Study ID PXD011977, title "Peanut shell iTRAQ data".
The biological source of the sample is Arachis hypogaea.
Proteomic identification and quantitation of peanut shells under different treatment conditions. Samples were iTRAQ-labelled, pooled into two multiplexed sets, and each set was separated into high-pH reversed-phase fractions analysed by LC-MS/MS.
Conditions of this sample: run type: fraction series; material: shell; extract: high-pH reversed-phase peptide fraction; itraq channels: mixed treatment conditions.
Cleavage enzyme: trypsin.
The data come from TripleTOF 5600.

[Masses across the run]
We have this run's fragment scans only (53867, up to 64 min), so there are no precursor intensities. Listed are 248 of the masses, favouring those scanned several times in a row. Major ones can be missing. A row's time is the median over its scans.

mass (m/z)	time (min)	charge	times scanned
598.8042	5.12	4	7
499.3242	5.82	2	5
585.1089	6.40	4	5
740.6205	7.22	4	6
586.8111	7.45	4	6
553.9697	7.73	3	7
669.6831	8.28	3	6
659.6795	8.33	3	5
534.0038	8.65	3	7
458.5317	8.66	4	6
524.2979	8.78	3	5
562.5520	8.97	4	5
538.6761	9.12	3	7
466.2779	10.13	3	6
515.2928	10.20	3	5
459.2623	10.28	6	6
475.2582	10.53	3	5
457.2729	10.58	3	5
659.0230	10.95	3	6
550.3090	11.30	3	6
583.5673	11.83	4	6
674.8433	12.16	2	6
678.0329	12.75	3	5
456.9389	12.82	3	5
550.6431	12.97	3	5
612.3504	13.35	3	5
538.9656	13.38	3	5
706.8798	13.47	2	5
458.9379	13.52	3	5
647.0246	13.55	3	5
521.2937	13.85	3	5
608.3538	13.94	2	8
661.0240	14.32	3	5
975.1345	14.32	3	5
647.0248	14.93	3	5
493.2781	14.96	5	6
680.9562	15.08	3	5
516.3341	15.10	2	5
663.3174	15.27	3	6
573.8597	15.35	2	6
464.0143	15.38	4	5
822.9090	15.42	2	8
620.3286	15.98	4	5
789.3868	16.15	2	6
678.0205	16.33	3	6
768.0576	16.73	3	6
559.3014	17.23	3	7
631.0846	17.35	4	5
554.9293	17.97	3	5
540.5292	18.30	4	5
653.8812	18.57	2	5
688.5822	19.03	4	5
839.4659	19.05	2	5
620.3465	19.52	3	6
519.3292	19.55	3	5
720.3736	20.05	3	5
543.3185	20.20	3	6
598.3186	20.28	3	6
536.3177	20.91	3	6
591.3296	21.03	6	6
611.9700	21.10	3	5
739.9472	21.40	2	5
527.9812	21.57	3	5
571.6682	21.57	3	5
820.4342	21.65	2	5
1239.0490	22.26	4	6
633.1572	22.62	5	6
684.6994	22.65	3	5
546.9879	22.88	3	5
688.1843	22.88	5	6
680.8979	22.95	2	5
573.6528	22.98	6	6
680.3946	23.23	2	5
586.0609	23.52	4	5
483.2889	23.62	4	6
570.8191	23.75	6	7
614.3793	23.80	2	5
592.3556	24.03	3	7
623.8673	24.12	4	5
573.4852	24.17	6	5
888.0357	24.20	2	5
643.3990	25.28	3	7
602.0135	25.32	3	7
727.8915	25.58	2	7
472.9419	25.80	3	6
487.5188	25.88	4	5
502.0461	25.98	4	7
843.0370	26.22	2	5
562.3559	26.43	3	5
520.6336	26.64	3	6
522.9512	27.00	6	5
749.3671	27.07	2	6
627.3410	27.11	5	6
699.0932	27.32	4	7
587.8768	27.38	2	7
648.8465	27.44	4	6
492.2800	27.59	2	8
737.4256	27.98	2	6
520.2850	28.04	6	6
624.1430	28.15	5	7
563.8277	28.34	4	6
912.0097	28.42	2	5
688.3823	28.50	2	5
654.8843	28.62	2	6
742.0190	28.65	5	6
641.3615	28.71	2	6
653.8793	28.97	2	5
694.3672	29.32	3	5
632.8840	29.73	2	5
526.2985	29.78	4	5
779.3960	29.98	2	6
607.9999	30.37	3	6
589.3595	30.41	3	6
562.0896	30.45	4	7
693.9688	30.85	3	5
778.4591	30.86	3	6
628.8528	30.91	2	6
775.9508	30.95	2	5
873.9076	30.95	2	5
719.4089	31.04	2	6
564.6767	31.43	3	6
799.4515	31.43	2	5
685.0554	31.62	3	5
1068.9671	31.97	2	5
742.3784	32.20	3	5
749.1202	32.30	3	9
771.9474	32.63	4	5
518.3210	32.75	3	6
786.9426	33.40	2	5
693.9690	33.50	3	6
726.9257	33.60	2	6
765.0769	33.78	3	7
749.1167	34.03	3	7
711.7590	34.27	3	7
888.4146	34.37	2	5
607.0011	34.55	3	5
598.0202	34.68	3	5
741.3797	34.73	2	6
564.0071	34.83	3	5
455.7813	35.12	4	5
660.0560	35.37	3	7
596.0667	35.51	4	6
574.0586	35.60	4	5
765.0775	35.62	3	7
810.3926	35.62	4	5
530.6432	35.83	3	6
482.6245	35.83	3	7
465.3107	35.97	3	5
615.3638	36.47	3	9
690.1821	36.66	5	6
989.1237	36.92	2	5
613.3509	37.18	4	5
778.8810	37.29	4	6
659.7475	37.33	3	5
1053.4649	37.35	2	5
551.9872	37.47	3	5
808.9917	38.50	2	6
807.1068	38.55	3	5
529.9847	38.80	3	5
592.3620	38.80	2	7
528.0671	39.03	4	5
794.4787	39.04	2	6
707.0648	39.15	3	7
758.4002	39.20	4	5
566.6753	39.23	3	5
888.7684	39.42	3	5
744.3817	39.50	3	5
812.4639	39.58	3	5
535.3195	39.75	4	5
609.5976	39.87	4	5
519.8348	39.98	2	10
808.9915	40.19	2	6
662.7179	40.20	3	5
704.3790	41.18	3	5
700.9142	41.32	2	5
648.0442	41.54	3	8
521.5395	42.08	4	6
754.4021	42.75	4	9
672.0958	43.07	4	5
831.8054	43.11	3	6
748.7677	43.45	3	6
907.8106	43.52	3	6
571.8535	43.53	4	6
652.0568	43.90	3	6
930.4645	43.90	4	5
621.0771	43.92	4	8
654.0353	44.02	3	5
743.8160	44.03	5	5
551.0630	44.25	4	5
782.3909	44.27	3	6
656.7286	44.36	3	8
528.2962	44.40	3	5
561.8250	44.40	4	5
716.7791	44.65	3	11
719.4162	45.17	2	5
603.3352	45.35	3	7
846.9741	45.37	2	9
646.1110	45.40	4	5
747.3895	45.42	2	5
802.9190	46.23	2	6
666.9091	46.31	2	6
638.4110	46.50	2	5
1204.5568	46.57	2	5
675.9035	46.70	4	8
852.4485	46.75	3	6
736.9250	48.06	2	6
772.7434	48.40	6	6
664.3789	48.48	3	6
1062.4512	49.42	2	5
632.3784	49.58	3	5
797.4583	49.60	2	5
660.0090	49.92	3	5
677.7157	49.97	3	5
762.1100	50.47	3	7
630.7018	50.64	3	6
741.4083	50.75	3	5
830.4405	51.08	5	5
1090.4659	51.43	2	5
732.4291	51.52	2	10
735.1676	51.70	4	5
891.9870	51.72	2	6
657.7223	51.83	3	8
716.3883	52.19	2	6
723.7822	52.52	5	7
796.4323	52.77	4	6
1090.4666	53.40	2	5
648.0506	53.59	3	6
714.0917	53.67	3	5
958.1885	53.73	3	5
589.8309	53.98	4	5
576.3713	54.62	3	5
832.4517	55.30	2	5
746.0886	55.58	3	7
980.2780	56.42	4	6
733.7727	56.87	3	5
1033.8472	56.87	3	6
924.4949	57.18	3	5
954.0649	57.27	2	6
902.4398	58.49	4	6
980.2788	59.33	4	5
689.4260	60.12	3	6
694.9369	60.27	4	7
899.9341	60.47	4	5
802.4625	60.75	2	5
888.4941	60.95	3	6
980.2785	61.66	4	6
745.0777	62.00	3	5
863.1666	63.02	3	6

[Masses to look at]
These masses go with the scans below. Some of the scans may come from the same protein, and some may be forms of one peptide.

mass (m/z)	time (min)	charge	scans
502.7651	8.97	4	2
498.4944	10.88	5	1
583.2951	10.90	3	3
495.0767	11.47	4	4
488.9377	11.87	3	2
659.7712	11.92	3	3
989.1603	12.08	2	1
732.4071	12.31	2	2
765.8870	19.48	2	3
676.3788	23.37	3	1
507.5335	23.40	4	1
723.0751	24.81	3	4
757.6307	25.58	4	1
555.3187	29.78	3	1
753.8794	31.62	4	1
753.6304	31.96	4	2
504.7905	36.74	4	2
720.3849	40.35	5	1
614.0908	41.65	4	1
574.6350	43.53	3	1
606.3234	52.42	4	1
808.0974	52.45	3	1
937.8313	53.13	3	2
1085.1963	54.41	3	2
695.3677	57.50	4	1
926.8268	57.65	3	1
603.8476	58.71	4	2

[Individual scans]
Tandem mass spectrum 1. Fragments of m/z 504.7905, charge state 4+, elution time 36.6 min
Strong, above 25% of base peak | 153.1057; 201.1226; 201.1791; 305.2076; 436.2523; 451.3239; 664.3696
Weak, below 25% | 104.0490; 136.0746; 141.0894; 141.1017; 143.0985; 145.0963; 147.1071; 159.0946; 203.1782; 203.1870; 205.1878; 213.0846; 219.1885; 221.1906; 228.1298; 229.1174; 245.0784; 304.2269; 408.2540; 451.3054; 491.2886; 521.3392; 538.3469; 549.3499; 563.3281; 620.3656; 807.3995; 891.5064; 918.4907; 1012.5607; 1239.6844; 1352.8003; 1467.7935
Proposed sequence: [+304.2054]-MLDINLFREEK[+304.2054]
Posterior probability: 0.99
Protein: serine--tRNA ligase (Ahy_A06g027408, A0A445CNK2)
What each peak is: y1 at 451.3239, y5 at 1012.5607, y6++ at 563.3281, y7 at 1239.6844, y7++ at 620.3656, y8 at 1352.8003, y9 at 1467.7935, b1 at 436.2523, b3 at 664.3696, b5 at 891.5064, a1 at 408.2540, a2 at 521.3392, LD-CO internal at 201.1226, LD internal at 229.1174

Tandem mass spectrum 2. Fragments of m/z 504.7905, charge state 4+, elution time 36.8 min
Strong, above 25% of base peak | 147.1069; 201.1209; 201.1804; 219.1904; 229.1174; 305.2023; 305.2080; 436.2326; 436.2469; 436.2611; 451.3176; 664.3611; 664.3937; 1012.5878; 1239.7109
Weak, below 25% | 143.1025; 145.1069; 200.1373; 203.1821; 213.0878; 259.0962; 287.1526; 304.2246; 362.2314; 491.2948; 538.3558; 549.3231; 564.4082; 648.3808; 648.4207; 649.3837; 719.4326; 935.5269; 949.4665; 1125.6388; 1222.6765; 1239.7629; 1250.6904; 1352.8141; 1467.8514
Same precursor as scan 1 and at about the same time. Recurring here: scan 1's b1, b3, y1 and y7.
Proposed sequence: [+304.2054]-MLDINLFREEK[+304.2054]
Posterior probability: 0.99
Protein: serine--tRNA ligase (Ahy_A06g027408, A0A445CNK2)
What each peak is: y1 at 451.3176, y5 at 1012.5878, y6 at 1125.6388, y7 at 1239.7109, b1 at 436.2469, b3 at 664.3611, y7-NH3 at 1222.6765

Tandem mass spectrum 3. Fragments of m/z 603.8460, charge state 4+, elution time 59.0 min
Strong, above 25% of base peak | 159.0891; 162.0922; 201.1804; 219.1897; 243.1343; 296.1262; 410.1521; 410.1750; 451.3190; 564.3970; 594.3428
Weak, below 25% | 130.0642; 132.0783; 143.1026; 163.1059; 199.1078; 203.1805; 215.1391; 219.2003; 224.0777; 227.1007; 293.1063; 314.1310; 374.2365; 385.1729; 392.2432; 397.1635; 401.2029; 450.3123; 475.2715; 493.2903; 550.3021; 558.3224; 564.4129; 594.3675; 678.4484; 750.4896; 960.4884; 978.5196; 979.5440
Proposed sequence: [+304.2054]-STTPESAIEIVETWLK[+304.2054]
Posterior probability: 0.90
Protein: Cupin type-2 domain-containing protein (Ahy_A06g027487, A0A445CNY5)
What each peak is: y1 at 451.3190, y2 at 564.3970, y3 at 750.4896, b1 at 392.2432, b2 at 493.2903, b3 at 594.3428, b7 at 978.5196, b7-H2O at 960.4884, PESA internal at 385.1729, ESAI internal at 401.2029, imm W at 159.0891

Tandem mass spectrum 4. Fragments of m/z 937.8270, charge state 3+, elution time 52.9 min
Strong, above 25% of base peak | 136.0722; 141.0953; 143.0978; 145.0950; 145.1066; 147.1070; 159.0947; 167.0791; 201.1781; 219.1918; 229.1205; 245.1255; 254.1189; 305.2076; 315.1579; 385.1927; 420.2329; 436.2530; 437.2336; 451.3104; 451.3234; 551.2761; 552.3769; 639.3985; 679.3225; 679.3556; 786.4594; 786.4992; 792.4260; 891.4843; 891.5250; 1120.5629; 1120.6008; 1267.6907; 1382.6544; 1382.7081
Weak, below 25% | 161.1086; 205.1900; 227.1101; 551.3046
Proposed sequence: [+304.2054]-MDQLVNDFDPSSTASIFSTK[+304.2054]
Posterior probability: 0.90
Protein: Phytanoyl-CoA dioxygenase (Ahy_B04g070811, A0A444ZJ21)
What each peak is: y1 at 451.3234, y3 at 639.3985, y4 at 786.4594, b1 at 436.2530, b2 at 551.2761, b4 at 792.4260, b5 at 891.4843, b7 at 1120.5629, b9 at 1382.6544

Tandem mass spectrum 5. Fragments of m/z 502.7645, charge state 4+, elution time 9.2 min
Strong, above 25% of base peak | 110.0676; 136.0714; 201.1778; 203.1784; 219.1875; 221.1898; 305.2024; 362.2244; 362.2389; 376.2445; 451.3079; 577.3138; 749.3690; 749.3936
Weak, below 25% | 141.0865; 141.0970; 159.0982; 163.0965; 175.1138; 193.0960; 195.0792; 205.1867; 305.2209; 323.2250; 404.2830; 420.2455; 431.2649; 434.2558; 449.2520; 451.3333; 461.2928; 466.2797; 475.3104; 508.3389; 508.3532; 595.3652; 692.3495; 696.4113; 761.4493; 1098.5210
Proposed sequence: [+304.2054]-GSQDGYGEITTSGK[+304.2054]
Posterior probability: 0.99
Protein: Protein KAKU4 (Ahy_B08g089639, A0A444XYE4)
What each peak is: y2 at 508.3389, y3 at 595.3652, y4 at 696.4113, b1 at 362.2389, b3 at 577.3138, b4 at 692.3495, b5 at 749.3690, b8 at 1098.5210

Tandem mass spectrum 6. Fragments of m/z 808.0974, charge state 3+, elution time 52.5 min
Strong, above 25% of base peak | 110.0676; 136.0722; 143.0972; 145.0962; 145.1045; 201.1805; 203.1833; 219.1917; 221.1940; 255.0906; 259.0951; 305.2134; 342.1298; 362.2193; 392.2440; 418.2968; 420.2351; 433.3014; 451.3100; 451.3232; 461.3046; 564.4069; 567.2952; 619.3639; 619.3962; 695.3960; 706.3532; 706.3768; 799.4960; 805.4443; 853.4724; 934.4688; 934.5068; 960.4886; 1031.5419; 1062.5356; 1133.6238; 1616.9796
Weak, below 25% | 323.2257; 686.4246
Proposed sequence: [+304.2054]-DATNVEQAFMAMSASIK[+304.2054]
Posterior probability: 0.90
Protein: Ras-related protein (Ahy_B04g073448, A0A444ZQR0)
What each peak is: y1 at 451.3232, y2 at 564.4069, b1 at 420.2351, b4 at 706.3768, b5 at 805.4443, b6 at 934.4688, b7 at 1062.5356, a1 at 392.2440, tag ion at 305.2134

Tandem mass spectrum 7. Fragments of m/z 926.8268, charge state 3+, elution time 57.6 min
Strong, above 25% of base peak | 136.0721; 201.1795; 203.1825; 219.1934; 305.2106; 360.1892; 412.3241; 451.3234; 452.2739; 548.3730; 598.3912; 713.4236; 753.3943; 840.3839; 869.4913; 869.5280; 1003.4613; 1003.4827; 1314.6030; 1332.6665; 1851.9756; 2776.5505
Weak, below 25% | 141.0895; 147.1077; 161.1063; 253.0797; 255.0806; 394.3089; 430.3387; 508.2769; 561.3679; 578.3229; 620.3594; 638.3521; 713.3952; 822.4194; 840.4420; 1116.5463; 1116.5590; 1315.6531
Proposed sequence: [+304.2054]-FADDSYIESYISTIGVDFK[+304.2054]
Posterior probability: 0.90
Protein: Ras-related protein (Ahy_B04g073448, A0A444ZQR0)
What each peak is: y1 at 451.3234, y2 at 598.3912, y3 at 713.4236, y5 at 869.4913, b1 at 452.2739, b3 at 638.3521, b6 at 1003.4613, b7 at 1116.5463, b9-H2O at 1314.6030, tag ion at 305.2106

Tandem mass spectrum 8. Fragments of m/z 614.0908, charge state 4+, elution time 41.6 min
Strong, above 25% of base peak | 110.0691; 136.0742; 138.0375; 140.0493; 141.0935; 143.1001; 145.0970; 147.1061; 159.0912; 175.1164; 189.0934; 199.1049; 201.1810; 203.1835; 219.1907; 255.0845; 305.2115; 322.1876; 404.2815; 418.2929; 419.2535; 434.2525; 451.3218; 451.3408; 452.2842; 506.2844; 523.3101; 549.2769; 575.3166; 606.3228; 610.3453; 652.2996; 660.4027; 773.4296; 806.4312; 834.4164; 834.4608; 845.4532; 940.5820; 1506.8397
Proposed sequence: [+304.2054]-EDGVEIPEALRPFMGGK[+304.2054]
Posterior probability: 0.90
Protein: serine--tRNA ligase (Ahy_A06g027408, A0A445CNK2)
What each peak is: y1 at 451.3218, y11 at 1506.8397, b1 at 434.2525, b2 at 549.2769, b5 at 834.4164, tag ion at 305.2115

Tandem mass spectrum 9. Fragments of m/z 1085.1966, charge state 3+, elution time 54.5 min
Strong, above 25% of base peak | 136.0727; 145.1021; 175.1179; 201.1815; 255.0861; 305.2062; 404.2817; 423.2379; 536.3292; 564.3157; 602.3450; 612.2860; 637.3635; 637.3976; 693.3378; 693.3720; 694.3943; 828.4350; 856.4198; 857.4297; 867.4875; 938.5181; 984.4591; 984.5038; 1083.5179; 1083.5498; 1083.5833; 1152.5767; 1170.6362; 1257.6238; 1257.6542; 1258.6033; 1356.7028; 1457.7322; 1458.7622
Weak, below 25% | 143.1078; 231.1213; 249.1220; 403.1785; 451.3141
Proposed sequence: [+304.2054]-VC[+57.0215]EYQVSYGDGSFTVGDFATETLTFR
Posterior probability: 0.90
Protein: Peptidase A1 domain-containing protein (Ahy_A08g041108, A0A445C1N1)
What each peak is: y1 at 175.1179, y3 at 423.2379, y4 at 536.3292, y5 at 637.3635, y11 at 1257.6238, y12 at 1356.7028, y13 at 1457.7322, b1 at 404.2817, b2 at 564.3157, b4 at 856.4198, b5 at 984.4591, b6 at 1083.5498, b7-H2O at 1152.5767

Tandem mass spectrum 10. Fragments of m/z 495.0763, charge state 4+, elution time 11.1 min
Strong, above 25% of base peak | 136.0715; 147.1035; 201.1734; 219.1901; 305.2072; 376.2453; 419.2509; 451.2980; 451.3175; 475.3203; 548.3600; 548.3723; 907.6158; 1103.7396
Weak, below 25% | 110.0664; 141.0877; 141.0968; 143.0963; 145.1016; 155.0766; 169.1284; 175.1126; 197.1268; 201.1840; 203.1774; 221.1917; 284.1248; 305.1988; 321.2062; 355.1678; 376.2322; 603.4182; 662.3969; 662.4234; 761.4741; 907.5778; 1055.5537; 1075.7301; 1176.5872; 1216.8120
Proposed sequence: [+304.2054]-AVK[+304.2054]PVIVGGPK[+304.2054]
Posterior probability: 0.90
Also possible: [+304.2054]-AVK[+304.2054]PVLVGGPK[+304.2054] (0.10)
These differ only by I and L, which have the same mass.
Protein: pyruvate decarboxylase (Ahy_A10g051169, A0A445BBS5)
What each peak is for the first candidate: y1 at 451.3175, y2 at 548.3723, y4 at 662.4234, y5 at 761.4741, b1 at 376.2453, b2 at 475.3203, b3 at 907.6158, b5 at 1103.7396, b6 at 1216.8120

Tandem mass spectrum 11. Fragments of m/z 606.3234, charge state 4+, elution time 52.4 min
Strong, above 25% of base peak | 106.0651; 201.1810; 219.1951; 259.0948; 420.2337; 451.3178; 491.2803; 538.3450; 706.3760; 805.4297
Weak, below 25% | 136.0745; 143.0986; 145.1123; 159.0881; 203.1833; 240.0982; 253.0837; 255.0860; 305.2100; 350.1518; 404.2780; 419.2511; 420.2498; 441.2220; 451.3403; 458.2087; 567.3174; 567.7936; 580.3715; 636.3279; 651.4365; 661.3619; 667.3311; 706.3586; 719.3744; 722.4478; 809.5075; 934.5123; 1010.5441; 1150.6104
Same neutral mass as scan 6, in a different charge state and at about the same time. Recurring here: that scan's b1, b4, b5 and y1.
Proposed sequence: [+304.2054]-DATNVEQAFMAMSASIK[+304.2054]
Posterior probability: 0.90
Protein: Ras-related protein (Ahy_B04g073448, A0A444ZQR0)
What each peak is: y1 at 451.3178, y3 at 651.4365, y5 at 809.5075, b1 at 420.2337, b2 at 491.2803, b4 at 706.3760, b5 at 805.4297, AFM internal at 350.1518

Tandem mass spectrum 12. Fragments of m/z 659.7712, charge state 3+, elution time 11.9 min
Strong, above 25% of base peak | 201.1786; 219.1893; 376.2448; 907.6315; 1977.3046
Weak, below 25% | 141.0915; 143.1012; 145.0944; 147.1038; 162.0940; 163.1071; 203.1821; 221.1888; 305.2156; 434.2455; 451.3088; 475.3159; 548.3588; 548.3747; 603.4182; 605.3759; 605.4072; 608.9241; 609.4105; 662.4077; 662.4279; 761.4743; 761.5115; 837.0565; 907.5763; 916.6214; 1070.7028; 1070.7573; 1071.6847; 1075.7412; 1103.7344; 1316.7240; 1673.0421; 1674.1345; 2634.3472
Same neutral mass as scan 10, in a different charge state. Recurring here: scan 10's b1, b2, b3, b5, y2, y4 and y5.
Proposed sequence: [+304.2054]-AVK[+304.2054]PVIVGGPK[+304.2054]
Posterior probability: 0.90
Also possible: [+304.2054]-AVK[+304.2054]PVLVGGPK[+304.2054] (0.10)
These differ only by I and L, which have the same mass.
Protein: pyruvate decarboxylase (Ahy_A10g051169, A0A445BBS5)
What each peak is for the first candidate: y2 at 548.3747, y4 at 662.4077, y5 at 761.4743, y8 at 1070.7028, b1 at 376.2448, b2 at 475.3159, b3 at 907.6315, b5 at 1103.7344, b6++ at 608.9241, a5 at 1075.7412

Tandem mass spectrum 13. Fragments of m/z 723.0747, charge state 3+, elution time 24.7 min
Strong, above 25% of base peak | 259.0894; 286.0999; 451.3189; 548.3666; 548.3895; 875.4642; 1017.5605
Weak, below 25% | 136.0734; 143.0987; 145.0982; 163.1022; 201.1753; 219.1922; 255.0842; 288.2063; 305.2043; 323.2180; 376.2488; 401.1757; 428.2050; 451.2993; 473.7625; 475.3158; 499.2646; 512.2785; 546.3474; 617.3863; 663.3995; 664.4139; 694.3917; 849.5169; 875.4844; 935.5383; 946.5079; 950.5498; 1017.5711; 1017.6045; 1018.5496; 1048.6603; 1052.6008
Proposed sequence: [+304.2054]-AVAAEEAAVTTSVDPK[+304.2054]
Posterior probability: 0.99
Protein: Small ribosomal subunit protein cS22 (Ahy_A08g040312, A0A445BZI1)
What each peak is: y1 at 451.3189, y2 at 548.3666, y3 at 663.3995, y6 at 950.5498, b1 at 376.2488, b2 at 475.3158, b3 at 546.3474, b4 at 617.3863, b6 at 875.4844, b7 at 946.5079, b8 at 1017.5605

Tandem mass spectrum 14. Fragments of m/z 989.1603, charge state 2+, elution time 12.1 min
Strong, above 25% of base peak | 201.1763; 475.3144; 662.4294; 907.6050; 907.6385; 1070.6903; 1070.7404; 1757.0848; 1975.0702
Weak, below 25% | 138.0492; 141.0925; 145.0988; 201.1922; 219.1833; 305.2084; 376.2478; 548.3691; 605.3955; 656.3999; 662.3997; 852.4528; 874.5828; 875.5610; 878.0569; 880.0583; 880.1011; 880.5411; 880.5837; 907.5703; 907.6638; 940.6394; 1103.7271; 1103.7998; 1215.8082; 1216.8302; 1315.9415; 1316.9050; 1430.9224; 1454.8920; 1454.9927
Same neutral mass as scan 12, at another charge and at about the same time. Shared peaks include that scan's b1, b2, b5, y2 and y8.
Proposed sequence: [+304.2054]-AVK[+304.2054]PVIVGGPK[+304.2054]
Posterior probability: 0.90
Also possible: [+304.2054]-AVK[+304.2054]PVLVGGPK[+304.2054] (0.10)
These differ only by I and L, which have the same mass.
Protein: pyruvate decarboxylase (Ahy_A10g051169, A0A445BBS5)
What each peak is for the first candidate: y2 at 548.3691, y3 at 605.3955, y6 at 874.5828, y8 at 1070.6903, b1 at 376.2478, b2 at 475.3144, b3 at 907.6050, b5 at 1103.7271, b6 at 1216.8302

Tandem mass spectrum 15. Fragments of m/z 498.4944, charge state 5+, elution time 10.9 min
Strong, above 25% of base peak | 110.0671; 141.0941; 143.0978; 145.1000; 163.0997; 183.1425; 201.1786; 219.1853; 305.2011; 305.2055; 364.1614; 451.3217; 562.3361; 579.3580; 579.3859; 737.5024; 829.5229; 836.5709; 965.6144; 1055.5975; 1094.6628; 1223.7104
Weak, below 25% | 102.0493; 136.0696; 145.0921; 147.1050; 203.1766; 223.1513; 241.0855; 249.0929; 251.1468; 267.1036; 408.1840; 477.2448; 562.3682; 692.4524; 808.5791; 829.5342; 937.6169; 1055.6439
Proposed sequence: [+304.2054]-K[+304.2054]VEEEPIPEHIQK[+304.2054]
Posterior probability: 0.99
Protein: AB hydrolase-1 domain-containing protein (Ahy_A06g027397, A0A445CNK0)
What each peak is: y1 at 451.3217, y2 at 579.3859, y3 at 692.4524, y4 at 829.5229, y6 at 1055.5975, b1 at 737.5024, b2 at 836.5709, b3 at 965.6144, b4 at 1094.6628, b5 at 1223.7104, y2-NH3 at 562.3361, a2 at 808.5791, a3 at 937.6169, PEH internal at 364.1614, IPEH internal at 477.2448

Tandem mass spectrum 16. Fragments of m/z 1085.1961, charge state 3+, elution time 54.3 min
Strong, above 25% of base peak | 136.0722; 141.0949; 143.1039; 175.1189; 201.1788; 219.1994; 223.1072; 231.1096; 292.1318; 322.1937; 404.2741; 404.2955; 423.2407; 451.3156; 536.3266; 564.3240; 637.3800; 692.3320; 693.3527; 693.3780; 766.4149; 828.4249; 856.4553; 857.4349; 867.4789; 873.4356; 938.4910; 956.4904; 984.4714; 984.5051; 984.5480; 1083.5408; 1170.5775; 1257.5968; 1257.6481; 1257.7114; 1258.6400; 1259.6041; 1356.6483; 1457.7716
Same precursor as scan 9 and at about the same time. The peaks in common include scan 9's b1, b5, b6, y1, y3, y4 and y11.
Proposed sequence: [+304.2054]-VC[+57.0215]EYQVSYGDGSFTVGDFATETLTFR
Posterior probability: 0.90
Protein: Peptidase A1 domain-containing protein (Ahy_A08g041108, A0A445C1N1)
What each peak is: y1 at 175.1189, y2 at 322.1937, y3 at 423.2407, y4 at 536.3266, y6 at 766.4149, y8 at 938.4910, y11 at 1257.5968, b1 at 404.2741, b3 at 693.3527, b5 at 984.4714, b6 at 1083.5408, b7 at 1170.5775

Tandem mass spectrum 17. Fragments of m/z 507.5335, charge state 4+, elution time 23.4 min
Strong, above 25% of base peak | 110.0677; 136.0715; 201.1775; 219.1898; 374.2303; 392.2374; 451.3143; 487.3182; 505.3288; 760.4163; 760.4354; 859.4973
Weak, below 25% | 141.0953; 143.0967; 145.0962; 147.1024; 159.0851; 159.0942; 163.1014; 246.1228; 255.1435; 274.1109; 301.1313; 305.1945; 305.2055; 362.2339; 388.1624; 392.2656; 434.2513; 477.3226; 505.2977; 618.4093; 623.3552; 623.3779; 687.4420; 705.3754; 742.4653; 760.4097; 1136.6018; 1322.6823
Proposed sequence: [+304.2054]-SIISWNYVHDGK[+304.2054]
Posterior probability: 0.99
Protein: MLP-like protein (Ahy_B09g095632, A0A444XFD9)
What each peak is: y1 at 451.3143, y3 at 623.3552, y4 at 760.4163, y5 at 859.4973, y7 at 1136.6018, y8 at 1322.6823, b1 at 392.2374, b2 at 505.3288, b3 at 618.4093, b10++ at 760.4097, b2-H2O at 487.3182, b4-H2O at 687.4420, WN internal at 301.1313, SWN internal at 388.1624, imm W at 159.0942

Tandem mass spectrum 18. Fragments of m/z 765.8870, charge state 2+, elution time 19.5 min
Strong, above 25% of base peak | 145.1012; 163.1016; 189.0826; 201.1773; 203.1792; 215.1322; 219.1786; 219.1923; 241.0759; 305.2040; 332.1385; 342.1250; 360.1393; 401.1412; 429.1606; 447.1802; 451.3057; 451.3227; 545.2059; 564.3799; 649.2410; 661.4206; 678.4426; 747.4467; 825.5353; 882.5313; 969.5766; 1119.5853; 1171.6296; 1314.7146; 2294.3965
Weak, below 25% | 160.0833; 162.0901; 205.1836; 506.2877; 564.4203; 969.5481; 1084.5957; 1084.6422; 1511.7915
Proposed sequence: [+42.0106]-TDTSDSGFNLK[+304.2054]
Posterior probability: 0.99
Protein: Nuclear pore complex protein NUP1 (Ahy_A07g032589, A0A445C747)
What each peak is: y1 at 451.3227, y3 at 678.4426, y5 at 882.5313, y6 at 969.5766, y7 at 1084.5957, y8 at 1171.6296, b3 at 360.1393, b4 at 447.1802, b6 at 649.2410, y3-NH3 at 661.4206, b3-H2O at 342.1250, b4-H2O at 429.1606

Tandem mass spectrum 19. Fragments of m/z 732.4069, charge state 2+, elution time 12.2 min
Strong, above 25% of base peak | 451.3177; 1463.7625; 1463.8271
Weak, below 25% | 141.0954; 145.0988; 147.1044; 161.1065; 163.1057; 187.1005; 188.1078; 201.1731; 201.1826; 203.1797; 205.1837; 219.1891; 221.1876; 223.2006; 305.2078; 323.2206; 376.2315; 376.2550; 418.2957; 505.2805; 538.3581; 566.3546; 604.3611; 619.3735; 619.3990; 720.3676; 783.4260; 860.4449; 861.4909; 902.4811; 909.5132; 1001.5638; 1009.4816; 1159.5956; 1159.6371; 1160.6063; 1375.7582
Proposed sequence: [+304.2054]-AEVMYDK[+304.2054]
Posterior probability: 0.35
Protein: Small ribosomal subunit protein cS22 (Ahy_A08g040312, A0A445BZI1), if the peptide is right
What each peak is: y1 at 451.3177, y2 at 566.3546, y4 at 860.4449, b1 at 376.2550, b3 at 604.3611

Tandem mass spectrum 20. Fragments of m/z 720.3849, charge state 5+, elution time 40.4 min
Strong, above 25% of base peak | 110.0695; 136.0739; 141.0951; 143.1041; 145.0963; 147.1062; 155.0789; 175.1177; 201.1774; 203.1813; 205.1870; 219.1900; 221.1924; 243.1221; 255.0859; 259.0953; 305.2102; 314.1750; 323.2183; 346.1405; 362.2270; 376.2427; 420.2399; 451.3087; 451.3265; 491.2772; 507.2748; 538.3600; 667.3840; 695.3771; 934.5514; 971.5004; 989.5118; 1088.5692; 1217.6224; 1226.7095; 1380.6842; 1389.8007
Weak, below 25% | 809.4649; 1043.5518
Proposed sequence: [+304.2054]-AHNFTNVEYPLSNLASGISGEASPGLESK[+304.2054]
Posterior probability: 0.90
Protein: Protein KAKU4 (Ahy_B08g089639, A0A444XYE4)
What each peak is: y1 at 451.3265, y2 at 538.3600, y3 at 667.3840, y6 at 934.5514, b1 at 376.2427, b3++ at 314.1750, b6 at 989.5118, b7 at 1088.5692, b8 at 1217.6224, b9 at 1380.6842, b6-H2O at 971.5004, imm H at 110.0695, imm Y at 136.0739, tag ion at 305.2102

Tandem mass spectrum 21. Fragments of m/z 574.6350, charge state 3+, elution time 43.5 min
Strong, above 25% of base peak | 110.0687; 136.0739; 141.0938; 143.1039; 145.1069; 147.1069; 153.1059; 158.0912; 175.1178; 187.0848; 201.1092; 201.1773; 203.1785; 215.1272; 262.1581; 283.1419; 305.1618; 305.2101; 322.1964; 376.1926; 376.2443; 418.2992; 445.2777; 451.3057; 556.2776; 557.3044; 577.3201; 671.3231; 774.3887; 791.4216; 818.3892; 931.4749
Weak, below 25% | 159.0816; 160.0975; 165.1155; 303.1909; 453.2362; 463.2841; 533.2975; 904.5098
Proposed sequence: [+304.2054]-ASNVDLFDAYFR
Posterior probability: 0.99
Protein: Uncharacterized protein (Ahy_B07g088960, A0A444YG39)
What each peak is: y1 at 175.1178, y4 at 556.2776, y5 at 671.3231, y6 at 818.3892, y7 at 931.4749, b1 at 376.2443, b2 at 463.2841, b3 at 577.3201, b5 at 791.4216, b6 at 904.5098, y1-NH3 at 158.0912, y2-NH3 at 305.1618, b2-H2O at 445.2777, b5-NH3 at 774.3887, imm Y at 136.0739

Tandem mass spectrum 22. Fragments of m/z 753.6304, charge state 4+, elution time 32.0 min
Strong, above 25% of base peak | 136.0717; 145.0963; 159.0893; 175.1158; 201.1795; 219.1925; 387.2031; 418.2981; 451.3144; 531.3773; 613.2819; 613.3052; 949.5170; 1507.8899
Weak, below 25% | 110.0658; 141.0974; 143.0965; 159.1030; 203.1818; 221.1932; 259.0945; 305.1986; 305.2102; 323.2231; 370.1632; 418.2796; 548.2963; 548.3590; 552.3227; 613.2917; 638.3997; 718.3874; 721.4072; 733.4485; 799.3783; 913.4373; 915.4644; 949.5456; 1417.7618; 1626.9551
Proposed sequence: [+304.2054]-IISDSEIMK[+304.2054]EDDNNWPEPDR
Posterior probability: 0.90
Protein: Protein mago nashi isogeny (Ahy_A09g045988, A0A444XED0)
What each peak is: y1 at 175.1158, y3 at 387.2031, y5 at 613.2917, y6 at 799.3783, b1 at 418.2981, b2 at 531.3773, b4 at 733.4485, b6 at 949.5170, imm W at 159.0893

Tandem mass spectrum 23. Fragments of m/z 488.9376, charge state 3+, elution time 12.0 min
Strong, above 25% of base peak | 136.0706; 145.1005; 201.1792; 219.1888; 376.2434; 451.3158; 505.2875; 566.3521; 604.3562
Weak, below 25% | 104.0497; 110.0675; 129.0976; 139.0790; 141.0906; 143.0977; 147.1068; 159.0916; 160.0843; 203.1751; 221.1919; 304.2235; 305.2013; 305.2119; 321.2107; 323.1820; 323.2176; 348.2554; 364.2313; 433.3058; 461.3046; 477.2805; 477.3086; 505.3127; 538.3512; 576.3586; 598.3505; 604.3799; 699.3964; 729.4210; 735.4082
Proposed sequence: [+304.2054]-AEVMYDK[+304.2054] picked at isotope +1
Posterior probability: 0.99
Protein: Small ribosomal subunit protein cS22 (Ahy_A08g040312, A0A445BZI1)
What each peak is: y1 at 451.3158, y2 at 566.3521, y3 at 729.4210, b1 at 376.2434, b2 at 505.2875, b3 at 604.3562, b4 at 735.4082, y1-H2O at 433.3058, a1 at 348.2554, a3 at 576.3586, imm M at 104.0497, tag ion at 305.2119

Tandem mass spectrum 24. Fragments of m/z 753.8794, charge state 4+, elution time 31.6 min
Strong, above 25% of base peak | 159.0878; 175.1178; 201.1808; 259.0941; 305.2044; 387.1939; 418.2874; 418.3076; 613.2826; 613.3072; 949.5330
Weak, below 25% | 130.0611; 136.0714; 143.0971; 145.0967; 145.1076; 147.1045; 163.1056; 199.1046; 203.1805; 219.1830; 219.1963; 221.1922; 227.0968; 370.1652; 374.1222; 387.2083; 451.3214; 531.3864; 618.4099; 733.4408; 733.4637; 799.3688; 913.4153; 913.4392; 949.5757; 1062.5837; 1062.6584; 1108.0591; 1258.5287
Proposed sequence: [+304.2054]-IISDSEIMK[+304.2054]EDDNNWPEPDR picked at isotope +1
Posterior probability: 0.60
Also possible: [+304.2054]-IISDSEIMK[+304.2054]EDDN[+0.9840]NWPEPDR (0.20)
Deamidation and a 13C precursor both add about 1 Da.
Protein: Protein mago nashi isogeny (Ahy_A09g045988, A0A444XED0)
What each peak is for the first candidate: y1 at 175.1178, y3 at 387.1939, y5 at 613.2826, y6 at 799.3688, y7 at 913.4153, b1 at 418.2874, b2 at 531.3864, b3 at 618.4099, b4 at 733.4408, b6 at 949.5330, b7 at 1062.5837, y3-NH3 at 370.1652

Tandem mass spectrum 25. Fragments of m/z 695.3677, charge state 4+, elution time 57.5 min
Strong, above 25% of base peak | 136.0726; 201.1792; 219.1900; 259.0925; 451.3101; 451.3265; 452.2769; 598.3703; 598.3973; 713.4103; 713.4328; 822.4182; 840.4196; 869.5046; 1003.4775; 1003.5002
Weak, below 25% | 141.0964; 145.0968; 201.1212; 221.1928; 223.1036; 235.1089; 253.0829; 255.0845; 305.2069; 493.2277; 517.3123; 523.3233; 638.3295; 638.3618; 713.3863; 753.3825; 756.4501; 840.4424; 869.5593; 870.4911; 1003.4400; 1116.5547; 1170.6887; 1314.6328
Same neutral mass as scan 7, in a different charge state and at about the same time. Recurring here: scan 7's b1, b3, b6, b7, y2, y3 and y5.
Proposed sequence: [+304.2054]-FADDSYIESYISTIGVDFK[+304.2054]
Posterior probability: 0.99
Protein: Ras-related protein (Ahy_B04g073448, A0A444ZQR0)
What each peak is: y1 at 451.3101, y2 at 598.3973, y3 at 713.4103, y5 at 869.5046, y8 at 1170.6887, b1 at 452.2769, b2 at 523.3233, b3 at 638.3618, b4 at 753.3825, b5 at 840.4196, b6 at 1003.4775, b7 at 1116.5547, b9-H2O at 1314.6328

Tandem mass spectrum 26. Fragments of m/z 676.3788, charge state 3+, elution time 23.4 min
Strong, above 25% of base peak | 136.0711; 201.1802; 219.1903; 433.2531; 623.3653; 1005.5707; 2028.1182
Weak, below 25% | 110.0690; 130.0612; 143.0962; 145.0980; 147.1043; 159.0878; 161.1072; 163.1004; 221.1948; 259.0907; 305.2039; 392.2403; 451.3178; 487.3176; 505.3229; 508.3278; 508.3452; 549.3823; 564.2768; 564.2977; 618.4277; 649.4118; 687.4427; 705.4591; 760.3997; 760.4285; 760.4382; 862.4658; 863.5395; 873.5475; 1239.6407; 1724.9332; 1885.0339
The same neutral mass as scan 17, in a different charge state and at about the same time. Shared peaks include that scan's b1, b2, b10++, y1, y3 and y4.
Proposed sequence: [+304.2054]-SIISWNYVHDGK[+304.2054]
Posterior probability: 0.99
Protein: MLP-like protein (Ahy_B09g095632, A0A444XFD9)
What each peak is: y1 at 451.3178, y2 at 508.3452, y3 at 623.3653, y4 at 760.4285, b1 at 392.2403, b2 at 505.3229, b6 at 1005.5707, b10++ at 760.3997, b2-H2O at 487.3176, b4-H2O at 687.4427, imm H at 110.0690

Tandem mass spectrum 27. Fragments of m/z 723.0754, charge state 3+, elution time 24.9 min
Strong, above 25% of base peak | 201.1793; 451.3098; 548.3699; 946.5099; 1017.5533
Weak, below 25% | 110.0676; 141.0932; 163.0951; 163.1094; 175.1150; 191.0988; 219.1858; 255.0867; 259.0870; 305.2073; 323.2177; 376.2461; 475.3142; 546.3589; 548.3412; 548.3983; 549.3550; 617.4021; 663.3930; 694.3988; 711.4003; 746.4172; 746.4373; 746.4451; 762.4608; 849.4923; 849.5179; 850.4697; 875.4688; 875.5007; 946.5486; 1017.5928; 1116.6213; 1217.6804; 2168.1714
Same precursor as scan 13 and at about the same time. Recurring here: scan 13's b2, b3, b6, b7, b8, y1, y2 and y3.
Proposed sequence: [+304.2054]-AVAAEEAAVTTSVDPK[+304.2054]
Posterior probability: 0.99
Protein: Small ribosomal subunit protein cS22 (Ahy_A08g040312, A0A445BZI1)
What each peak is: y1 at 451.3098, y2 at 548.3699, y3 at 663.3930, y4 at 762.4608, y5 at 849.4923, y11++ at 711.4003, b1 at 376.2461, b2 at 475.3142, b3 at 546.3589, b4 at 617.4021, b5 at 746.4373, b6 at 875.4688, b7 at 946.5099, b8 at 1017.5533, b9 at 1116.6213, b10 at 1217.6804

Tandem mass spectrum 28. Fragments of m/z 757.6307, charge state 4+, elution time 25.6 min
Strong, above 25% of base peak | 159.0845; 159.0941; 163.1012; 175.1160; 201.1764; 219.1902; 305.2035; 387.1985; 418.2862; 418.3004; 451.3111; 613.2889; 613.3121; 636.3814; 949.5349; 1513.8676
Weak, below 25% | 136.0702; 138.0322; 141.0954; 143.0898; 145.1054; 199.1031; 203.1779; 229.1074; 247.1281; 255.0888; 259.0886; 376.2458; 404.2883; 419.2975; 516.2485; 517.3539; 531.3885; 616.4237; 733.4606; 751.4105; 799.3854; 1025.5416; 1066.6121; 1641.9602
Against scan 22, the neutral mass is about 16.00 Da heavier. Recurring here: scan 22's b1, b2, b4, b6, y1, y3, y5 and y6.
Proposed sequence: [+304.2054]-IISDSEIM[+15.9949]K[+304.2054]EDDNNWPEPDR
Posterior probability: 0.90
Protein: Protein mago nashi isogeny (Ahy_A09g045988, A0A444XED0)
What each peak is: y1 at 175.1160, y3 at 387.1985, y4 at 516.2485, y5 at 613.2889, y6 at 799.3854, b1 at 418.3004, b2 at 531.3885, b4 at 733.4606, b6 at 949.5349, b9 at 1641.9602, imm W at 159.0941

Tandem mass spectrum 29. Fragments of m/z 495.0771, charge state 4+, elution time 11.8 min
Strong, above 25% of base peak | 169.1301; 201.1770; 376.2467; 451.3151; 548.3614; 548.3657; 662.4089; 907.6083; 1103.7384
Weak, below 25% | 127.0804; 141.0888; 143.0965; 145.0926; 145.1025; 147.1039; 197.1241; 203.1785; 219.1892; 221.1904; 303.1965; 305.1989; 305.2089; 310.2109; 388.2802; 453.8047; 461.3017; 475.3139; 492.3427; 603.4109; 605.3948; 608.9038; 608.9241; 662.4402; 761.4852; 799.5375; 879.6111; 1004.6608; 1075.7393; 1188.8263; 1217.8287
Same precursor as scan 10. Shared peaks include scan 10's b1, b2, b3, b5, y1, y2, y4 and y5.
Proposed sequence: [+304.2054]-AVK[+304.2054]PVIVGGPK[+304.2054]
Posterior probability: 0.90
Also possible: [+304.2054]-AVK[+304.2054]PVLVGGPK[+304.2054] (0.10)
These differ only by I and L, which have the same mass.
Protein: pyruvate decarboxylase (Ahy_A10g051169, A0A445BBS5)
What each peak is for the first candidate: y1 at 451.3151, y2 at 548.3657, y3 at 605.3948, y3++ at 303.1965, y4 at 662.4089, y5 at 761.4852, b1 at 376.2467, b2 at 475.3139, b3 at 907.6083, b4 at 1004.6608, b5 at 1103.7384, b6++ at 608.9038, a3 at 879.6111, a5 at 1075.7393, PVI internal at 310.2109, tag ion at 305.2089

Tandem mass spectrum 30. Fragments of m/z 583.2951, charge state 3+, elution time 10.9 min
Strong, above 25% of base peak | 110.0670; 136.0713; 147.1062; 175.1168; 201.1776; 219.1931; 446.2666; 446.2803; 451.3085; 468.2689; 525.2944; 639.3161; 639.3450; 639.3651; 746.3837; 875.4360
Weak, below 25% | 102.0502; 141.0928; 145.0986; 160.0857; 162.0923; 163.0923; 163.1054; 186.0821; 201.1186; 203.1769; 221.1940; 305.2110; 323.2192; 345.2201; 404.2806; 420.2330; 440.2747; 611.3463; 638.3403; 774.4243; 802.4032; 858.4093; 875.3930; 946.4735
Proposed sequence: [+304.2054]-YGNYAEGQDTGIR
Posterior probability: 0.99
Protein: starch synthase (Ahy_A10g047675, A0A445B339)
What each peak is: y1 at 175.1168, y3 at 345.2201, y4 at 446.2666, y7 at 746.3837, y8 at 875.4360, y9 at 946.4735, b1 at 468.2689, b2 at 525.2944, b3 at 639.3450, b4 at 802.4032, y8-NH3 at 858.4093, a1 at 440.2747, a3 at 611.3463, tag ion at 305.2110

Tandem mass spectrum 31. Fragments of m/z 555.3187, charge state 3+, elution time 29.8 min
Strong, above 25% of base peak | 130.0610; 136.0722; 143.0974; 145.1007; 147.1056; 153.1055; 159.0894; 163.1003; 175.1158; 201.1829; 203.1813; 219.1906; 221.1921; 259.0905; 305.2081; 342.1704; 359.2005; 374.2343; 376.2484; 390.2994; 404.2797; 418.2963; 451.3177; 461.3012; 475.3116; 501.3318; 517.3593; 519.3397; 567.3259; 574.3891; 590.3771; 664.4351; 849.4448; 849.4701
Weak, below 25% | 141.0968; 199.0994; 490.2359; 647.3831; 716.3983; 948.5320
Proposed sequence: [+304.2054]-ITAGSDVLLMPSR
Posterior probability: 0.99
Protein: starch synthase (Ahy_A10g047675, A0A445B339)
What each peak is: y1 at 175.1158, y3 at 359.2005, y4 at 490.2359, y6 at 716.3983, b1 at 418.2963, b2 at 519.3397, b3 at 590.3771, b6 at 849.4701, b7 at 948.5320, y3-NH3 at 342.1704, b2-H2O at 501.3318, a1 at 390.2994, tag ion at 305.2081

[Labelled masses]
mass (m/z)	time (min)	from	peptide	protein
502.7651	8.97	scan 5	[+304.2054]-GSQDGYGEITTSGK[+304.2054]	Protein KAKU4 (A0A444XYE4)
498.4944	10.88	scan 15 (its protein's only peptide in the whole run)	[+304.2054]-K[+304.2054]VEEEPIPEHIQK[+304.2054]	AB hydrolase-1 domain-containing protein (A0A445CNK0) (rests on one peptide)
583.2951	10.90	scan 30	[+304.2054]-YGNYAEGQDTGIR	starch synthase (A0A445B339)
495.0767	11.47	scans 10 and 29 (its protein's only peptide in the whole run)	[+304.2054]-AVK[+304.2054]PVIVGGPK[+304.2054]	pyruvate decarboxylase (A0A445BBS5) (rests on one peptide)
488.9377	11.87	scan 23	[+304.2054]-AEVMYDK[+304.2054] picked at isotope +1	Small ribosomal subunit protein cS22 (A0A445BZI1)
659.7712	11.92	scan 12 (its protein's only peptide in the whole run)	[+304.2054]-AVK[+304.2054]PVIVGGPK[+304.2054]	pyruvate decarboxylase (A0A445BBS5) (rests on one peptide)
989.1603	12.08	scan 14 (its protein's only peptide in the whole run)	[+304.2054]-AVK[+304.2054]PVIVGGPK[+304.2054]	pyruvate decarboxylase (A0A445BBS5) (rests on one peptide)
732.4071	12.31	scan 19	[+304.2054]-AEVMYDK[+304.2054] (only a guess)	Small ribosomal subunit protein cS22 (A0A445BZI1), if the peptide is right
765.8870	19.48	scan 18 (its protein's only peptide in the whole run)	[+42.0106]-TDTSDSGFNLK[+304.2054]	Nuclear pore complex protein NUP1 (A0A445C747) (rests on one peptide)
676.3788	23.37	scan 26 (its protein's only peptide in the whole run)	[+304.2054]-SIISWNYVHDGK[+304.2054]	MLP-like protein (A0A444XFD9) (rests on one peptide)
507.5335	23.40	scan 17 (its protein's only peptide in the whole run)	[+304.2054]-SIISWNYVHDGK[+304.2054]	MLP-like protein (A0A444XFD9) (rests on one peptide)
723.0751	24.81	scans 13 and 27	[+304.2054]-AVAAEEAAVTTSVDPK[+304.2054]	Small ribosomal subunit protein cS22 (A0A445BZI1)
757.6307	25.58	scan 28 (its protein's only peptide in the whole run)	[+304.2054]-IISDSEIM[+15.9949]K[+304.2054]EDDNNWPEPDR	Protein mago nashi isogeny (A0A444XED0) (rests on one peptide)
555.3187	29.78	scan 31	[+304.2054]-ITAGSDVLLMPSR	starch synthase (A0A445B339)
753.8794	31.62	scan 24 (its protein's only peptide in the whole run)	[+304.2054]-IISDSEIMK[+304.2054]EDDNNWPEPDR picked at isotope +1 (uncertain)	Protein mago nashi isogeny (A0A444XED0) (rests on one peptide)
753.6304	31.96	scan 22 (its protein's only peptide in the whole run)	[+304.2054]-IISDSEIMK[+304.2054]EDDNNWPEPDR	Protein mago nashi isogeny (A0A444XED0) (rests on one peptide)
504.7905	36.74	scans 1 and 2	[+304.2054]-MLDINLFREEK[+304.2054]	serine--tRNA ligase (A0A445CNK2)
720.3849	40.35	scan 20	[+304.2054]-AHNFTNVEYPLSNLASGISGEASPGLESK[+304.2054]	Protein KAKU4 (A0A444XYE4)
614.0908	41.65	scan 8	[+304.2054]-EDGVEIPEALRPFMGGK[+304.2054]	serine--tRNA ligase (A0A445CNK2)
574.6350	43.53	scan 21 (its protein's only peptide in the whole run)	[+304.2054]-ASNVDLFDAYFR	Uncharacterized protein (A0A444YG39) (rests on one peptide)
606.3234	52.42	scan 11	[+304.2054]-DATNVEQAFMAMSASIK[+304.2054]	Ras-related protein (A0A444ZQR0)
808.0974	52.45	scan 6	[+304.2054]-DATNVEQAFMAMSASIK[+304.2054]	Ras-related protein (A0A444ZQR0)
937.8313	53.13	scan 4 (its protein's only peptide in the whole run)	[+304.2054]-MDQLVNDFDPSSTASIFSTK[+304.2054]	Phytanoyl-CoA dioxygenase (A0A444ZJ21) (rests on one peptide)
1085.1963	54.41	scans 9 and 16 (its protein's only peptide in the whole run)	[+304.2054]-VC[+57.0215]EYQVSYGDGSFTVGDFATETLTFR	Peptidase A1 domain-containing protein (A0A445C1N1) (rests on one peptide)
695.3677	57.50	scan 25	[+304.2054]-FADDSYIESYISTIGVDFK[+304.2054]	Ras-related protein (A0A444ZQR0)
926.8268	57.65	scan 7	[+304.2054]-FADDSYIESYISTIGVDFK[+304.2054]	Ras-related protein (A0A444ZQR0)
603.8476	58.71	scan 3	[+304.2054]-STTPESAIEIVETWLK[+304.2054]	Cupin type-2 domain-containing protein (A0A445CNY5)

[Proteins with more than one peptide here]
- Scans 1, 2 and 8: 2 peptides of serine--tRNA ligase (Ahy_A06g027408, A0A445CNK2). These scans cover residues 1-11 and 411-427 of its 447 residues.
- Scans 5 and 20: 2 peptides of Protein KAKU4 (Ahy_B08g089639, A0A444XYE4). These scans cover residues 346-374 and 406-419 of its 586 residues.
- Scans 6, 7, 11 and 25: 2 peptides of Ras-related protein (Ahy_B04g073448, A0A444ZQR0). These scans cover residues 46-64 and 172-188 of its 220 residues.
- Scans 13, 23 and 27: 2 peptides of Small ribosomal subunit protein cS22 (Ahy_A08g040312, A0A445BZI1). These scans cover residues 53-68 and 102-108 of its 1872 residues. Scan 19 may belong here too.
- Scans 30 and 31: 2 peptides of starch synthase (Ahy_A10g047675, A0A445B339). These scans cover residues 311-323 and 644-656 of its 759 residues.